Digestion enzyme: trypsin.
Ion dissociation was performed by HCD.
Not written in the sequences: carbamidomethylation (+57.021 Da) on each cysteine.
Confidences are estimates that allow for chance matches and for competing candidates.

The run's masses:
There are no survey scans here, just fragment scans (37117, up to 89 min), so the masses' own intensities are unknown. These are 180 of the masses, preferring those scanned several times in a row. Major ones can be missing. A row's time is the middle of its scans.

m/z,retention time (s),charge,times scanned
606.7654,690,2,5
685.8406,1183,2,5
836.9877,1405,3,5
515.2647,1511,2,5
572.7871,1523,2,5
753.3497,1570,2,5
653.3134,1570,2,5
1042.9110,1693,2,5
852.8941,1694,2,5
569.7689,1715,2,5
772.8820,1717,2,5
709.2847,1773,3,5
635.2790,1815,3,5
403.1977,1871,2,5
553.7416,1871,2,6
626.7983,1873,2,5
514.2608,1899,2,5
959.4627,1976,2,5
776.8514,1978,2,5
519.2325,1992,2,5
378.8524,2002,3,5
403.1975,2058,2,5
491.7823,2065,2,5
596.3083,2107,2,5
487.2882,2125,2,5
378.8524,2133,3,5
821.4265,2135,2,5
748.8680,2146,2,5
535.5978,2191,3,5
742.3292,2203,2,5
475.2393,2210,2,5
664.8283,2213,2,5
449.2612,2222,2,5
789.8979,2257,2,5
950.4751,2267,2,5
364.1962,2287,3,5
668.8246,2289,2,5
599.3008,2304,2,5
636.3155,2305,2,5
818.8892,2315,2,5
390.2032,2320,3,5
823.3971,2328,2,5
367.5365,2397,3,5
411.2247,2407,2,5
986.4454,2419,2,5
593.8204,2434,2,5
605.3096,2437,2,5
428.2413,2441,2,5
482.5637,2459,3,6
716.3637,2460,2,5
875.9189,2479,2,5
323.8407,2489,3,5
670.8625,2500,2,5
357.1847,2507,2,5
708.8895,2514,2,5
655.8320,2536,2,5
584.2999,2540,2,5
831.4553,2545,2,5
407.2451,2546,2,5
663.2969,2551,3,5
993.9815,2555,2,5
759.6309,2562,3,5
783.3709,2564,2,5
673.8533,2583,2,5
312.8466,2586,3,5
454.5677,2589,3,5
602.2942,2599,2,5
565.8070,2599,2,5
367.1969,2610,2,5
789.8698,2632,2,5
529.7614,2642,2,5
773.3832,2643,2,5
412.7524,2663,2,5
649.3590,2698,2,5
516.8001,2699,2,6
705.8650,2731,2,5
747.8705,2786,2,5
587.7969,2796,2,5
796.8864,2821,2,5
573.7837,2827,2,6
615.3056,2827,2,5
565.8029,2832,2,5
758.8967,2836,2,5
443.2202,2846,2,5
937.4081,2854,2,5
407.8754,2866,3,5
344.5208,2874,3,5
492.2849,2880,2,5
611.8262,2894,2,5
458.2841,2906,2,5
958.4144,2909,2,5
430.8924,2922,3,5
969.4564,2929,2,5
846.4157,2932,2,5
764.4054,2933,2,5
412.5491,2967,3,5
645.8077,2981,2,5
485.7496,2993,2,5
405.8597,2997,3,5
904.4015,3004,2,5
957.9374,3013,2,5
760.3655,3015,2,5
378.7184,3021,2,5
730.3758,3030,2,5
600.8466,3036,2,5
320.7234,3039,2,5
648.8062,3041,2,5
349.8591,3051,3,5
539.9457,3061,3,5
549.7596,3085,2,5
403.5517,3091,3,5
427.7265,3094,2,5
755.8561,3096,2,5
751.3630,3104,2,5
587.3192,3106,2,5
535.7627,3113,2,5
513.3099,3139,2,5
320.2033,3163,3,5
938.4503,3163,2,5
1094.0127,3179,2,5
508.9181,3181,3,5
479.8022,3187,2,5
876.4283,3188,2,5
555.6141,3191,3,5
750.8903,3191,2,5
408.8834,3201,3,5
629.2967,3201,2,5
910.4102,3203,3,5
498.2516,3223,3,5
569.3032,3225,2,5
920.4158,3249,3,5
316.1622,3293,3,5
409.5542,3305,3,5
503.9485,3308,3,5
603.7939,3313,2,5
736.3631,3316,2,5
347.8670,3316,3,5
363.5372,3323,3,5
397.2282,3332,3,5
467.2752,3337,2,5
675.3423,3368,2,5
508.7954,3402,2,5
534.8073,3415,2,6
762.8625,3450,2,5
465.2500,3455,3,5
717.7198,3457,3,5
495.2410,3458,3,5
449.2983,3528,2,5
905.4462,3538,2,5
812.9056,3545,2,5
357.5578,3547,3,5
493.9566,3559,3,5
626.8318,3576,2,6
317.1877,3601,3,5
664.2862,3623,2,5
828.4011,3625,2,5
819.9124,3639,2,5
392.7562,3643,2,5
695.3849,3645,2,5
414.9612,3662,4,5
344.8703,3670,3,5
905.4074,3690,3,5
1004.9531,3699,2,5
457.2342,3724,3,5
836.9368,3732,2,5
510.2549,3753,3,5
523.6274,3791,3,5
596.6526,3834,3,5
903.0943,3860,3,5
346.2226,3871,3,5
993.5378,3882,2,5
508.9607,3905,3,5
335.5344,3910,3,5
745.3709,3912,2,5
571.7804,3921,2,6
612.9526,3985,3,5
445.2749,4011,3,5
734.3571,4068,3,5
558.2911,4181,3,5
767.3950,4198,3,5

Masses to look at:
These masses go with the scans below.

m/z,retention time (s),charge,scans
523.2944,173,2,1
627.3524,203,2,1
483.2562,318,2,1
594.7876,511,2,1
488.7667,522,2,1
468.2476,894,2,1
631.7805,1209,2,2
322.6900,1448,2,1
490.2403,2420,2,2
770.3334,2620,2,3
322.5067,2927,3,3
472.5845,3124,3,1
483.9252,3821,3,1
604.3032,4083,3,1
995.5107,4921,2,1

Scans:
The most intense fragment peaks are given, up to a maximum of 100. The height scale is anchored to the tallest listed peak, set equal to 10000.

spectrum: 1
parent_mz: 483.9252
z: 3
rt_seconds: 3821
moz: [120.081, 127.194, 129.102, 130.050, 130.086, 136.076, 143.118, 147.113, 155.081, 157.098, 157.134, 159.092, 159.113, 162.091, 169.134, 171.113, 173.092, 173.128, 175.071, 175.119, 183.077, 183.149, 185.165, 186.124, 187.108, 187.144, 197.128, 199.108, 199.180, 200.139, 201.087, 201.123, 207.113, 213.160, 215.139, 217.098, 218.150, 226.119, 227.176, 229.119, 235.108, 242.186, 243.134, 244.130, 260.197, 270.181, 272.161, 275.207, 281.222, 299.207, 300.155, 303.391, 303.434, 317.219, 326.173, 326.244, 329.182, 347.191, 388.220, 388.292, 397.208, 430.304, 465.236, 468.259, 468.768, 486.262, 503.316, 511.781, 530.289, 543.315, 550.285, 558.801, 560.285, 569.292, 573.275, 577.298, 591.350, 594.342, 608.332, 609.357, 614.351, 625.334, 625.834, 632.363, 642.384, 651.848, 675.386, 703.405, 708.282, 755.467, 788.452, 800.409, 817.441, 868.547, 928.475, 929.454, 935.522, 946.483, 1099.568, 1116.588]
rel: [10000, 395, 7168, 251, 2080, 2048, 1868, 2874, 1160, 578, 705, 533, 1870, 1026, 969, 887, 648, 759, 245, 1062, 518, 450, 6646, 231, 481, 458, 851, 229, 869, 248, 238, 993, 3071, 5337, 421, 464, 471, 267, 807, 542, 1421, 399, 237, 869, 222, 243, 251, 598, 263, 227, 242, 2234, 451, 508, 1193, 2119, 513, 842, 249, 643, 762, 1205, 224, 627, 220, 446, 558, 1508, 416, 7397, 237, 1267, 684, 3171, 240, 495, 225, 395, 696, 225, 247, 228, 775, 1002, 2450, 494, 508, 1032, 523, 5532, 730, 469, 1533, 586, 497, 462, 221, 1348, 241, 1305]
Possible peptides: {"FSVGLENAEDLKK": "near certain, 99%"}
Fragment annotation: 120.081 (immonium F), 129.102 (y1-H2O), 207.113 (a2), 147.113 (y1), 130.086 (y1-NH3), 817.441 (y7), 235.108 (b2), 946.483 (y8), 1116.588 (y10), 558.801 (y10 2+), 703.405 (y6), 632.363 (y5), 244.130 (internal SVG), 608.332 (y11 2+), 388.292 (y3), 275.207 (y2), 503.316 (y4), 928.475 (y8-H2O), 651.848 (y12 2+), 217.098 (b2-H2O), 530.289 (y9 2+), 226.119 (internal SVG-H2O), 614.351 (y5-H2O), 270.181 (internal VGL), 300.155 (internal GLE), 1099.568 (y10-NH3), 550.285 (y10-NH3 2+), 465.236 (y8-NH3 2+)
Further peaks fit a co-eluting peptide: VLLVPVEAK/2 at m/z 484.31, with 213.160 (b2), 218.150 (y2), 326.244 (b3), 347.191 (y3), 543.315 (y5), 642.384 (y6), 755.467 (y7), 868.547 (y8)

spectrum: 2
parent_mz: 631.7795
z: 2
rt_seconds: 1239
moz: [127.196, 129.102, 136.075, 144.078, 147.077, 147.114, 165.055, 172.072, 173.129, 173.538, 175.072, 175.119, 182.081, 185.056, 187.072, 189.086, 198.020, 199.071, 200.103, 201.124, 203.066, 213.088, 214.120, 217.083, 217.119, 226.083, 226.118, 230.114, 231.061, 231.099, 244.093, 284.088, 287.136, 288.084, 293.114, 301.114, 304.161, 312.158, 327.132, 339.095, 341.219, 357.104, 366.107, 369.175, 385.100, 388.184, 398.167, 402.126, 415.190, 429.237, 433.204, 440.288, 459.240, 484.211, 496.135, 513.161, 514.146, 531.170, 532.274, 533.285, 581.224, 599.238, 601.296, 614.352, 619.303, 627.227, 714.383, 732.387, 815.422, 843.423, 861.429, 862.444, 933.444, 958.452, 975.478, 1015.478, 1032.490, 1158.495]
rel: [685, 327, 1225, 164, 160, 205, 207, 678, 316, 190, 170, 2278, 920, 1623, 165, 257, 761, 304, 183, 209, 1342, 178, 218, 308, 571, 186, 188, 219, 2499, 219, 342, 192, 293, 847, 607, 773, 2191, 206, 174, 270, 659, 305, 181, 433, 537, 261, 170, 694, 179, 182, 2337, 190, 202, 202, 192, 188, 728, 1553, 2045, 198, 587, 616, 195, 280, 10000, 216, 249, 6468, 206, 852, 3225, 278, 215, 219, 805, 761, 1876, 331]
Possible peptides: {"DDGNELSVEER": "near certain, 99%"}
Fragment annotation: 619.303 (y5), 732.387 (y6), 861.429 (y7), 231.061 (b2), 433.204 (y3), 175.119 (y1), 304.161 (y2), 532.274 (y4), 1032.490 (y9), 531.170 (b5), 203.066 (a2), 843.423 (y7-H2O), 288.084 (b3), 975.478 (y8), 301.114 (internal GNE), 1015.478 (y9-NH3), 514.146 (b5-NH3), 402.126 (b4), 172.072 (internal GN), 385.100 (b4-NH3), 244.093 (internal NE), 173.129 (internal LS-CO), 287.136 (y2-NH3), 714.383 (y6-H2O), 958.452 (y8-NH3), 627.227 (b6-NH3), 201.124 (internal LS), 601.296 (y5-H2O), 513.161 (b5-H2O), 226.083 (internal NE-H2O), 429.237 (internal ELSV), 415.190 (y3-H2O), 144.078 (internal GN-CO)

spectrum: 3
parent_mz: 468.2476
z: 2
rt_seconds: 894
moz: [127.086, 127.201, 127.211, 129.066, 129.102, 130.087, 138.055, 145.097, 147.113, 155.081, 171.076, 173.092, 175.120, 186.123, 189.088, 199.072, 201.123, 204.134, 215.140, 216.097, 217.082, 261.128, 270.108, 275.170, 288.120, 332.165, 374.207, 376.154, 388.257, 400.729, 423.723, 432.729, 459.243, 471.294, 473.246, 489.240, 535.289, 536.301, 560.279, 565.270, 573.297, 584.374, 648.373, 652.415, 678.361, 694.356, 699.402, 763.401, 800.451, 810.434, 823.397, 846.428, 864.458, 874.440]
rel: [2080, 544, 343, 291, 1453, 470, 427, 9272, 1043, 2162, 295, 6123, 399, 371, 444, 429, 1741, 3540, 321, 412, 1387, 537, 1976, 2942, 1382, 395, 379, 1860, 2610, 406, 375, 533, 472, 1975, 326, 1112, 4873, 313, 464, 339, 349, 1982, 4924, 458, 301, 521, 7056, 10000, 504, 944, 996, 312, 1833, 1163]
Possible peptides: {"ATDIM[Oxidation]LAGK": "near certain, 99%"}
Fragment annotation: 763.401 (y7), 145.097 (a2), 699.402 (y7-CH4SO), 173.092 (b2), 648.373 (y6), 535.289 (y5), 204.134 (y2), 275.170 (y3), 388.257 (y4), 155.081 (b2-H2O), 584.374 (y6-CH4SO), 270.108 (b3-H2O), 471.294 (y5-CH4SO), 376.154 (internal DIM[Oxidation]), 864.458 (y8), 129.102 (y1-H2O), 217.082 (internal TD), 288.120 (b3), 489.240 (internal DIM[Oxidation]L), 147.113 (y1), 261.128 (internal IM[Oxidation]), 432.729 (y8 2+), 800.451 (y8-CH4SO), 459.243 (prec-H2O 2+), 130.087 (y1-NH3), 189.088 (internal TD-CO), 199.072 (internal TD-H2O), 400.729 (y8-CH4SO 2+), 332.165 (internal M[Oxidation]LA), 423.723 (y8-H2O 2+), 186.123 (y2-H2O), 846.428 (y8-H2O), 129.066 (internal AG)

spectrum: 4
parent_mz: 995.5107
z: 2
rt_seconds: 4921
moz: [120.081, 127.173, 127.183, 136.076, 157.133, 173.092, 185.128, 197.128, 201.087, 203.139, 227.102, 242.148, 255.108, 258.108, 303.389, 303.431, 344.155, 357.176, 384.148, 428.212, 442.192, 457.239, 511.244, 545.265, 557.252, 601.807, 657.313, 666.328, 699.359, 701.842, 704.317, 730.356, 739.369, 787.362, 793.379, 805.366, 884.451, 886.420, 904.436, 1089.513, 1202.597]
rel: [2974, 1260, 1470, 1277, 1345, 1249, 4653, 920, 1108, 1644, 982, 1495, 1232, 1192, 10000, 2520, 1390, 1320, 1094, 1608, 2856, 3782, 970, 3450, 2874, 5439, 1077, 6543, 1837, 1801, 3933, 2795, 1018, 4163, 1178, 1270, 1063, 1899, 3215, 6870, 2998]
Possible peptides: {"VGEAAEFTVNALEAGSGALAL": "very likely, 90%"}
Fragment annotation: 1089.513 (b11), 185.128 (y2-H2O), 787.362 (b8-H2O), 704.317 (b7), 904.436 (b9), 1202.597 (b12), 120.081 (immonium F), 557.252 (b6), 886.420 (b9-H2O), 203.139 (y2), 428.212 (b5), 242.148 (internal GAL), 357.176 (b4), 805.366 (b8), 258.108 (internal GEA)

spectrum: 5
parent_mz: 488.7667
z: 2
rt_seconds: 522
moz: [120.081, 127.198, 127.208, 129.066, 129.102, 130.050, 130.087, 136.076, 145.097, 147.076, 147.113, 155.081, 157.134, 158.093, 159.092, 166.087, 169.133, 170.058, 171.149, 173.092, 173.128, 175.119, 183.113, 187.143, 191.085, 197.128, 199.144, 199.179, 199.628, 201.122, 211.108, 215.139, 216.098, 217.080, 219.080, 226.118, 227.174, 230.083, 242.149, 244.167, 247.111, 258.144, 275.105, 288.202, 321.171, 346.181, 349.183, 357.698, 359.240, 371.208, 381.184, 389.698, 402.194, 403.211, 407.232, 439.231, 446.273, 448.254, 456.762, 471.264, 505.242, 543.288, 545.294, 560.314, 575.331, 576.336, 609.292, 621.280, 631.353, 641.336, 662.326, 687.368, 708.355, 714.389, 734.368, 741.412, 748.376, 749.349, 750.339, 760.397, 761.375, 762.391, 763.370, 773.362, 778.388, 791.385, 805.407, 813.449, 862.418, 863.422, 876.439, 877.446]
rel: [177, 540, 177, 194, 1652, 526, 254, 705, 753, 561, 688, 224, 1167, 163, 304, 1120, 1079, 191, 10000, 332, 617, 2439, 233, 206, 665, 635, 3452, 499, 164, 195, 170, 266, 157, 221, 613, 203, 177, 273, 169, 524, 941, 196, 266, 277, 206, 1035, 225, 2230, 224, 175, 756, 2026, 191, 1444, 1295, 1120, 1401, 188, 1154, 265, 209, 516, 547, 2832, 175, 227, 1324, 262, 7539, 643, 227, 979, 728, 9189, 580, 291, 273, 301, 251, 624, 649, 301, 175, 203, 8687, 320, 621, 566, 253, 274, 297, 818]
Possible peptides: {"VVM[Oxidation]ANSAIR": "near certain, 99%"}
Fragment annotation: 171.149 (a2), 714.389 (y7-CH4SO), 778.388 (y7), 631.353 (y6), 199.144 (b2), 560.314 (y5), 175.119 (y1), 357.698 (y7-CH4SO 2+), 389.698 (y7 2+), 446.273 (y4), 407.232 (y8-CH4SO 2+), 439.231 (y8 2+), 346.181 (b3), 247.111 (internal VM[Oxidation]), 381.184 (y7-NH3 2+), 191.085 (internal M[Oxidation]A-CO), 219.080 (internal M[Oxidation]A), 543.288 (y5-NH3), 288.202 (y2), 359.240 (y3), 158.093 (y1-NH3)

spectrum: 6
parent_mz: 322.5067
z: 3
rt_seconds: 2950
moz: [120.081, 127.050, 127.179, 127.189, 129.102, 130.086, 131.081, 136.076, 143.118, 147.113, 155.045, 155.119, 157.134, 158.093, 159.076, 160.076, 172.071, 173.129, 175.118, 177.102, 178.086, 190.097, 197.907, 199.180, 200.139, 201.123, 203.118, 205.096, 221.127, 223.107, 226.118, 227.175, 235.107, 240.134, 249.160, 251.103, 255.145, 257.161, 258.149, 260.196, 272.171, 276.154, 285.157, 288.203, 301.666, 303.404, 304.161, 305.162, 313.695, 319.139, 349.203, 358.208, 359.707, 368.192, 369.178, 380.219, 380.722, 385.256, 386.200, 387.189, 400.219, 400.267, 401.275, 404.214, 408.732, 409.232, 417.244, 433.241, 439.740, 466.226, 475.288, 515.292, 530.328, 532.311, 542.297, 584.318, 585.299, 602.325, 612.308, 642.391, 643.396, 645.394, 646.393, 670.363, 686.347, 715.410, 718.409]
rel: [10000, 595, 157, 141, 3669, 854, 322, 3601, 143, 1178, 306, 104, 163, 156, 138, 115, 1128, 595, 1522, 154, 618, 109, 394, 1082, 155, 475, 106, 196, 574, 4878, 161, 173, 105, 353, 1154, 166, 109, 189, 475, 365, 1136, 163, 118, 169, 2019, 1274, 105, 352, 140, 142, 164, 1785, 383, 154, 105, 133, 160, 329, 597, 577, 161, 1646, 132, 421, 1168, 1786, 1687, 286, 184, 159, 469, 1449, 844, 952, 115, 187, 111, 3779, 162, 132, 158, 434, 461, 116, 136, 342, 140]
Possible peptides: {"SYLSDKPR": "near certain, 99%"}
Fragment annotation: 223.107 (a2), 602.325 (y5), 136.076 (immonium Y), 301.666 (y5 2+), 358.208 (y6 2+), 400.267 (y3), 175.118 (y1), 515.292 (y4), 272.171 (y2), 258.149 (y4 2+), 715.410 (y6), 584.318 (y5-H2O), 439.740 (y7 2+), 251.103 (b2), 349.203 (y6-H2O 2+), 158.093 (y1-NH3), 585.299 (y5-NH3), 255.145 (y2-NH3)

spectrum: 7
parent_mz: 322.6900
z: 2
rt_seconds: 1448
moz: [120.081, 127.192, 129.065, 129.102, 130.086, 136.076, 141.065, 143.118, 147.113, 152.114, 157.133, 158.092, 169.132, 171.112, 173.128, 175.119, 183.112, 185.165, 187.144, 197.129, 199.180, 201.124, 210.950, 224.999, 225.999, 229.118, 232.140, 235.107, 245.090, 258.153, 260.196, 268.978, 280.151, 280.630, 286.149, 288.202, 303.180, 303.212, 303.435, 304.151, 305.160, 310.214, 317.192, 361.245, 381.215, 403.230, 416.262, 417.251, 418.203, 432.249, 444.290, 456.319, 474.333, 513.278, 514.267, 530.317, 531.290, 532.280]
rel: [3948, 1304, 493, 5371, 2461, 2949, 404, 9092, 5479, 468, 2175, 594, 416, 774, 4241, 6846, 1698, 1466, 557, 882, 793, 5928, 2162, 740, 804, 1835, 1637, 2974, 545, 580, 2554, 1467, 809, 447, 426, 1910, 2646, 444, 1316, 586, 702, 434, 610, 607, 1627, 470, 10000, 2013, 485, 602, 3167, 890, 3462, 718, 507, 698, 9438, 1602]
Possible peptides: unidentified

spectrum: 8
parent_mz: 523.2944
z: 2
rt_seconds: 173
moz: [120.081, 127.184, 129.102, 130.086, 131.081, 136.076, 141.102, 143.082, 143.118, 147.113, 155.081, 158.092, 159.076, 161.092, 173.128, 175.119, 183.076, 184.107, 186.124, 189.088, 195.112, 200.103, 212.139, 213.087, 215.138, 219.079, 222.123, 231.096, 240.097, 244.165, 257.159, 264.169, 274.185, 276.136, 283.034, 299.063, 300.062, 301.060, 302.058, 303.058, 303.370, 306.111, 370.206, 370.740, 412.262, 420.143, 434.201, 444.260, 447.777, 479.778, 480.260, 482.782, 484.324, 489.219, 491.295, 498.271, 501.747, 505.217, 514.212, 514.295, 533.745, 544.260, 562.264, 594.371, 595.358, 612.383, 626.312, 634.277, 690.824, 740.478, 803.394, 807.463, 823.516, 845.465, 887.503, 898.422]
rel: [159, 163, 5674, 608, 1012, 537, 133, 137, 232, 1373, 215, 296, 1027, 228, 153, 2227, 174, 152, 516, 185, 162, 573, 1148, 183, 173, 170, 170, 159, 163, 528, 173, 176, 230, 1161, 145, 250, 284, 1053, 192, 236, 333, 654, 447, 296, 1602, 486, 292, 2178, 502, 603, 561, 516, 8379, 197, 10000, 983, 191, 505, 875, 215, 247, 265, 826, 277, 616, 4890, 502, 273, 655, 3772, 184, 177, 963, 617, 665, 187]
Possible peptides: {"SAM[Oxidation]KQPLVR": "toss-up, 50%", "SAM[Oxidation]KQPIVR": "toss-up, 50%"}
The sequence fits with Ile and with Leu.
Fragment annotation under the best match: 491.295 (prec-CH4SO 2+), 484.324 (y4), 612.383 (y5), 740.478 (y6), 175.119 (y1), 444.260 (y7 2+), 412.262 (y7-CH4SO 2+), 276.136 (internal M[Oxidation]K), 159.076 (b2), 131.081 (a2), 823.516 (y7-CH4SO), 562.264 (b5), 887.503 (y7), 306.111 (b3), 595.358 (y5-NH3), 479.778 (y8 2+), 447.777 (y8-CH4SO 2+), 370.206 (b4-CH4SO), 370.740 (y6 2+), 158.092 (y1-NH3), 434.201 (b4), 274.185 (y2), 257.159 (y2-NH3), 219.079 (internal AM[Oxidation])

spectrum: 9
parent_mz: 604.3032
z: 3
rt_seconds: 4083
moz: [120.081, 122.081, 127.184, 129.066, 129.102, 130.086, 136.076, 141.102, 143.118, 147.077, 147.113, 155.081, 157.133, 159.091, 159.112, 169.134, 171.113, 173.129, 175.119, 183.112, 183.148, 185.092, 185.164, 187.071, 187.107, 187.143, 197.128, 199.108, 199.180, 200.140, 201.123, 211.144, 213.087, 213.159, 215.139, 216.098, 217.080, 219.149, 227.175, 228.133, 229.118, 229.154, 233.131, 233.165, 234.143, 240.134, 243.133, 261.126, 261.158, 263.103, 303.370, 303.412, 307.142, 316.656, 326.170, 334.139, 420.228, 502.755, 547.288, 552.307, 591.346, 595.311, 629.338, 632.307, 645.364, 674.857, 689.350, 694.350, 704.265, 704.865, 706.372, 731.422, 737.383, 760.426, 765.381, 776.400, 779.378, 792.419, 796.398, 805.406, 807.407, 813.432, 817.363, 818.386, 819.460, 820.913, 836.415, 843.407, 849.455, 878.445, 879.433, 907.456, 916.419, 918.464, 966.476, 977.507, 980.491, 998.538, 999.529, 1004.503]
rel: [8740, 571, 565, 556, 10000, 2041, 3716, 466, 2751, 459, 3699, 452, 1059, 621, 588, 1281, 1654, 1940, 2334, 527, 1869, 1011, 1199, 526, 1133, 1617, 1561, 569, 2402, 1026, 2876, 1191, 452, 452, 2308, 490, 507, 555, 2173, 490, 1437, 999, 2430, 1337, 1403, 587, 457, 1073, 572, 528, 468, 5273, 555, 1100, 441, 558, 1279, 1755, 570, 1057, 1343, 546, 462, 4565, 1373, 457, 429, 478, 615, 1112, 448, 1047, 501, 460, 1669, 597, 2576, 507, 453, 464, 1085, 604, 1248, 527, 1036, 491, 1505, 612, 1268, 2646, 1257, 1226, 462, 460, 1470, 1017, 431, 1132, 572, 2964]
Possible peptides: {"M[Oxidation]LDGFKVPAAGEDFAVK": "very likely, 90%"}
Fragment annotation: 129.102 (y1-H2O), 120.081 (immonium F), 147.113 (y1), 1004.503 (y10), 233.131 (a2), 130.086 (y1-NH3), 502.755 (y10 2+), 765.381 (y7), 197.128 (b2-CH4SO), 836.415 (y8), 907.456 (y9), 807.407 (b7), 261.126 (b2), 229.154 (y2-NH3), 159.112 (y3 2+), 240.134 (internal PAA), 334.139 (internal DFA)

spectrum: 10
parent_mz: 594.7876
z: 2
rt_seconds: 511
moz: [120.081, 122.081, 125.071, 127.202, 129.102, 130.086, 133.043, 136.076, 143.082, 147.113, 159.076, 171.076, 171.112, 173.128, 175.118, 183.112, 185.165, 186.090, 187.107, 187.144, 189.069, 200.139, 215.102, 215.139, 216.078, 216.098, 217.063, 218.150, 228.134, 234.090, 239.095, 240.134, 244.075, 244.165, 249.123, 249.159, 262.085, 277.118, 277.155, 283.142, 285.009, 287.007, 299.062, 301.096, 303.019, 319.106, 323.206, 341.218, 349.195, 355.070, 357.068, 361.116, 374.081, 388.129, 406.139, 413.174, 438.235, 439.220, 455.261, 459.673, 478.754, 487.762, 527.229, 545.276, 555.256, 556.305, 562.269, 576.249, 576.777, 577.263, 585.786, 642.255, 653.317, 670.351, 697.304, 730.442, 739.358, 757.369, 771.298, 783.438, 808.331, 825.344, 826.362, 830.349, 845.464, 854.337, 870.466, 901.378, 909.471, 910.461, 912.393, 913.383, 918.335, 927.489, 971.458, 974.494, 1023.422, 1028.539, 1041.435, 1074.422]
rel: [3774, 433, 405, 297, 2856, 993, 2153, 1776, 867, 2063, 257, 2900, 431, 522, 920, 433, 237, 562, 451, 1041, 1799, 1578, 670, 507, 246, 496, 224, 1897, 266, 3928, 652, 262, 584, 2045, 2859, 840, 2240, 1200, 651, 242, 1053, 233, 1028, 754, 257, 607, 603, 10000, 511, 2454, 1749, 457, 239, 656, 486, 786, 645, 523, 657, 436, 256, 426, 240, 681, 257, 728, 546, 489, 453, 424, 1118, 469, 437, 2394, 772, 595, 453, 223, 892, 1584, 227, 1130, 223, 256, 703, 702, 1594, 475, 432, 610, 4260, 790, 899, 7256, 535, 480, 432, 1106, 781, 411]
Possible peptides: {"CTGSLNTNPPK": "near certain, 99%"}
Fragment annotation: 341.218 (y3), 927.489 (y9), 234.090 (a2), 129.102 (y1-H2O), 670.351 (y6), 262.085 (b2), 133.043 (a1), 147.113 (y1), 244.165 (y2), 870.466 (y8), 783.438 (y7), 200.139 (internal LN-CO), 585.786 (prec-H2O 2+), 1028.539 (y10), 130.086 (y1-NH3), 301.096 (b3-H2O), 556.305 (y5), 455.261 (y4), 388.129 (b4-H2O), 438.235 (y4-NH3), 910.461 (y9-NH3), 319.106 (b3), 323.206 (y3-H2O), 244.075 (b2-H2O), 216.098 (internal NT), 406.139 (b4), 909.471 (y9-H2O), 228.134 (internal LN), 159.076 (internal TG), 830.349 (b8-H2O)

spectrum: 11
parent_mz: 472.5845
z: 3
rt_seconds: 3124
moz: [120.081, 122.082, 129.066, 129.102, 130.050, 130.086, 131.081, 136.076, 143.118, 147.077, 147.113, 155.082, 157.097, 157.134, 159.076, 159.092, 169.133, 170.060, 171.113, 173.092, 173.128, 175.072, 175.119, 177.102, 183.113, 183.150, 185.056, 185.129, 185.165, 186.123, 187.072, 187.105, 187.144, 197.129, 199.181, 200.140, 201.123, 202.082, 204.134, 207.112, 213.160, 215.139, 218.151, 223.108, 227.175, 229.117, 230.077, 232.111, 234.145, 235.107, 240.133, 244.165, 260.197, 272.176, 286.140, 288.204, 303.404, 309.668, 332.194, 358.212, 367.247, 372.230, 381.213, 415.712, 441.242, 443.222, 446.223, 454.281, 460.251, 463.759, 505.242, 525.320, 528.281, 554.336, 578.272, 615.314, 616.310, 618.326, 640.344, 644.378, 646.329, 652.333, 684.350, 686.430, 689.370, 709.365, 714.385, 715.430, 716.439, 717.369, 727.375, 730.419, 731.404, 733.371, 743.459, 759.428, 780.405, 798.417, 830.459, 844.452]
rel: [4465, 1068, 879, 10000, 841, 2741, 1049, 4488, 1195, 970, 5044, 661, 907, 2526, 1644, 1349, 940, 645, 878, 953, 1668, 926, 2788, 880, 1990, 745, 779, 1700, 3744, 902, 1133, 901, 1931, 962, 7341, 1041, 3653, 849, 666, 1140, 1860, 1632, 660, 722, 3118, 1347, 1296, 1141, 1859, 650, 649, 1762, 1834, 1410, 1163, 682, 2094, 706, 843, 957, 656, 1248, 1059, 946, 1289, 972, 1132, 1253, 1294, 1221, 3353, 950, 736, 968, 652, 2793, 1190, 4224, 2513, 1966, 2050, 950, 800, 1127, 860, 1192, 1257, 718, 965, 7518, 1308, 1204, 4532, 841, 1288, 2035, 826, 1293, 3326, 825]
Possible peptides: {"RPISADSAIM[Oxidation]NPK": "near certain, 99%"}
Fragment annotation: 129.102 (y1-H2O), 147.113 (y1), 618.326 (y5), 505.242 (y4), 175.119 (b3-H2O 2+), 130.086 (y1-NH3), 640.344 (b6), 244.165 (y2), 727.375 (b7), 798.417 (b8), 454.281 (b4), 709.365 (b7-H2O), 446.223 (y8 2+), 554.336 (y5-CH4SO), 358.212 (y3), 525.320 (b5), 689.370 (y6), 780.405 (b8-H2O), 309.668 (y5 2+), 367.247 (b3), 578.272 (b11-NH3 2+)

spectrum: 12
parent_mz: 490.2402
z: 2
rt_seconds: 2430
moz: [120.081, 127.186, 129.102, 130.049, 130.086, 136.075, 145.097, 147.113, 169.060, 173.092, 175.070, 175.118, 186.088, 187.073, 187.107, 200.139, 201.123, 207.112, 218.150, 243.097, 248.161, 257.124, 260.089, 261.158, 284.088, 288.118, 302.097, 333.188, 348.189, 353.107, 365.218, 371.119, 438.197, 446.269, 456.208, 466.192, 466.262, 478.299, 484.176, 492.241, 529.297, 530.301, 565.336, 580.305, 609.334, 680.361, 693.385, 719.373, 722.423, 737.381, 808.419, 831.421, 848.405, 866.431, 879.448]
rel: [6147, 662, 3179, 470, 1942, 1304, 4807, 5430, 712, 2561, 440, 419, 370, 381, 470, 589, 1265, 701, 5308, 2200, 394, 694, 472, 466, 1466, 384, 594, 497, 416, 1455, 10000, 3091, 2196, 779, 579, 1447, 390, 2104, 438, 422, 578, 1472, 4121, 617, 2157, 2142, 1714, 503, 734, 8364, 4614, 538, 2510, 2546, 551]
Possible peptides: {"[Acetyl]-AEGDSIFAK": "near certain, 99%"}
Fragment annotation: 365.218 (y3), 737.381 (y7), 120.081 (immonium F), 147.113 (y1), 218.150 (y2), 565.336 (y5), 129.102 (y1-H2O), 866.431 (y8), 243.097 (b2), 680.361 (y6), 478.299 (y4), 130.086 (y1-NH3), 284.088 (internal EGD-H2O), 201.123 (y2-NH3), 169.060 (internal EG-H2O), 302.097 (internal EGD), 200.139 (y2-H2O), 719.373 (y7-H2O), 260.089 (internal GDS), 261.158 (internal IF), 348.189 (y3-NH3), 187.073 (internal EG)
Further peaks fit a co-eluting peptide: TADLNFATK/2 at m/z 490.76, with 173.092 (b2), 248.161 (y2), 288.118 (b3), 466.262 (y4), 580.305 (y5), 808.419 (y7)

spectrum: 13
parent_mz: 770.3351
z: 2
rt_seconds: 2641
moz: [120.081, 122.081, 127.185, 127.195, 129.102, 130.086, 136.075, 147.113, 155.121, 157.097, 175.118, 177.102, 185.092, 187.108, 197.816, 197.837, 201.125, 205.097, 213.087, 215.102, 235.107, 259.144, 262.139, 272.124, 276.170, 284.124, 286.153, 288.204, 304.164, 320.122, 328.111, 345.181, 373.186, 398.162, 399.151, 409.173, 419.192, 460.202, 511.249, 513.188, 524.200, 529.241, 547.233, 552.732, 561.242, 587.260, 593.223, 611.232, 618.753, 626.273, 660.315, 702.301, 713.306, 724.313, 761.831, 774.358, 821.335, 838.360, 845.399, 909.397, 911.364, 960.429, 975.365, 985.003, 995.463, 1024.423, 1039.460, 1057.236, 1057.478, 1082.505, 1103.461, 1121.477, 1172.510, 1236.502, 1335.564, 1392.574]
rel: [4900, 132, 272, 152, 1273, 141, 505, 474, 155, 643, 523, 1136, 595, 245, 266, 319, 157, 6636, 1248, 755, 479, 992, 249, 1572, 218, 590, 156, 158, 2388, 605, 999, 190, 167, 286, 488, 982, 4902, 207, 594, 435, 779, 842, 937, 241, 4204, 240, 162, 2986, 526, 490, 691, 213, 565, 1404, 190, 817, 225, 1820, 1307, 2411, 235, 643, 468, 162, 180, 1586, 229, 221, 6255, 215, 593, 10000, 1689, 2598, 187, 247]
Possible peptides: {"FGVDPDANLSDM[Oxidation]DK": "near certain, 99%"}
Fragment annotation: 1121.477 (y10), 205.097 (b2), 1057.478 (y10-CH4SO), 419.192 (b4), 120.081 (immonium F), 561.242 (y10 2+), 611.232 (y5), 1236.502 (y11), 909.397 (y8), 304.164 (b3), 838.360 (y7), 1172.510 (y11-CH4SO), 1024.423 (y9), 272.124 (internal GVD), 724.313 (y6), 845.399 (y8-CH4SO), 129.102 (y1-H2O), 213.087 (internal DP), 177.102 (a2), 328.111 (internal DPD), 409.173 (y3), 547.233 (y5-CH4SO), 529.241 (y10-CH4SO 2+), 774.358 (y7-CH4SO), 524.200 (y4), 215.102 (internal VD), 660.315 (y6-CH4SO), 157.097 (internal GV), 960.429 (y9-CH4SO), 185.092 (internal DP-CO), 511.249 (internal PDANL), 1103.461 (y10-H2O), 284.124 (internal PDA), 618.753 (y11 2+), 399.151 (internal DPDA), 147.113 (y1), 262.139 (y2), 187.108 (internal VD-CO), 552.732 (y10-NH3 2+), 821.335 (y7-NH3), 276.170 (a3), 702.301 (b7), 460.202 (y4-CH4SO), 1335.564 (y12), 593.223 (y5-H2O), 201.125 (internal LS), 286.153 (b3-H2O), 130.086 (y1-NH3)

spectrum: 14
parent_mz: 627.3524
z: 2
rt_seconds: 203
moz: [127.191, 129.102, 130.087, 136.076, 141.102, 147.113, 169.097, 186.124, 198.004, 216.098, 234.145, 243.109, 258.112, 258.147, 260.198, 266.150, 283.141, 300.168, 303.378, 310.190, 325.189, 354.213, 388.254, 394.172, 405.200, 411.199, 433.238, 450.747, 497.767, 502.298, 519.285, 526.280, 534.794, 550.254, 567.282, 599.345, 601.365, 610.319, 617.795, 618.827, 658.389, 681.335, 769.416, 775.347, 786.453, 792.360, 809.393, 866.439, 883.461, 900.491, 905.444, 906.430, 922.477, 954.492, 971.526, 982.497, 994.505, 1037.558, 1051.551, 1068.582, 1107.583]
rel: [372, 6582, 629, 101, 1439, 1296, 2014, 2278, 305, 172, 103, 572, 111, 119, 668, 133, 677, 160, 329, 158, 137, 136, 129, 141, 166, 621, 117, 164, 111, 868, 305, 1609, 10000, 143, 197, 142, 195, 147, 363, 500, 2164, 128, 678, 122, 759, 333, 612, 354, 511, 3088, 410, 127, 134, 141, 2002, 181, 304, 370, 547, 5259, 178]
Possible peptides: {"GKPANQGVNQLK": "near certain, 99%"}
Fragment annotation: 534.794 (y10 2+), 129.102 (y1-H2O), 1068.582 (y10), 900.491 (y8), 186.124 (b2), 658.389 (y6), 169.097 (b2-NH3), 971.526 (y9), 526.280 (y10-NH3 2+), 147.113 (y1), 502.298 (y4), 786.453 (y7), 769.416 (y7-NH3), 283.141 (internal PAN), 260.198 (y2), 130.087 (y1-NH3), 411.199 (internal PANQ), 243.109 (internal NQ), 1051.551 (y10-NH3), 883.461 (y8-NH3), 866.439 (b9), 994.505 (b10), 601.365 (y5), 1107.583 (b11), 450.747 (y8 2+), 954.492 (y9-NH3), 354.213 (b4), 266.150 (b3-NH3), 388.254 (y3)

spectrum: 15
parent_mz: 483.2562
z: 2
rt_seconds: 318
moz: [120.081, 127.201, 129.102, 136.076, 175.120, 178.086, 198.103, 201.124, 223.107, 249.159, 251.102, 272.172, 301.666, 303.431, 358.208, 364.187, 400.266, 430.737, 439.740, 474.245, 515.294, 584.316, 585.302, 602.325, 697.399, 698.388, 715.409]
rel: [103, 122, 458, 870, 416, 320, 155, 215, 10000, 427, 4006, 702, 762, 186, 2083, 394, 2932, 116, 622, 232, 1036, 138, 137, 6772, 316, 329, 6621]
The same neutral mass as scan 6, at another charge, but 44 min earlier. The peaks in common include scan 6's y2, y3, y4, y5, y5 2+, y6, y6 2+ and y7 2+.
Possible peptides: {"SYLSDKPR": "near certain, 99%"}
Fragment annotation: 223.107 (a2), 602.325 (y5), 715.409 (y6), 251.102 (b2), 400.266 (y3), 358.208 (y6 2+), 515.294 (y4), 136.076 (immonium Y), 301.666 (y5 2+), 272.172 (y2), 439.740 (y7 2+), 175.120 (y1), 364.187 (b3), 698.388 (y6-NH3), 697.399 (y6-H2O), 201.124 (internal LS), 584.316 (y5-H2O), 585.302 (y5-NH3), 430.737 (y7-H2O 2+)

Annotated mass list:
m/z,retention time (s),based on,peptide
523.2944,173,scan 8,SAM[Oxidation]KQPLVR (I or L uncertain)
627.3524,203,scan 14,GKPANQGVNQLK
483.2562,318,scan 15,SYLSDKPR
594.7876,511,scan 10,CTGSLNTNPPK
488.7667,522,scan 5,VVM[Oxidation]ANSAIR
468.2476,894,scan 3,ATDIM[Oxidation]LAGK
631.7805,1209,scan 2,DDGNELSVEER
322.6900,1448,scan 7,no label
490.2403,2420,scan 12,[Acetyl]-AEGDSIFAK
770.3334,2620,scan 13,FGVDPDANLSDM[Oxidation]DK
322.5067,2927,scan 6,SYLSDKPR
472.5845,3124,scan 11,RPISADSAIM[Oxidation]NPK
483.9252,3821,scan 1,FSVGLENAEDLKK
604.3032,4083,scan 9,M[Oxidation]LDGFKVPAAGEDFAVK
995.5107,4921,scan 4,VGEAAEFTVNALEAGSGALAL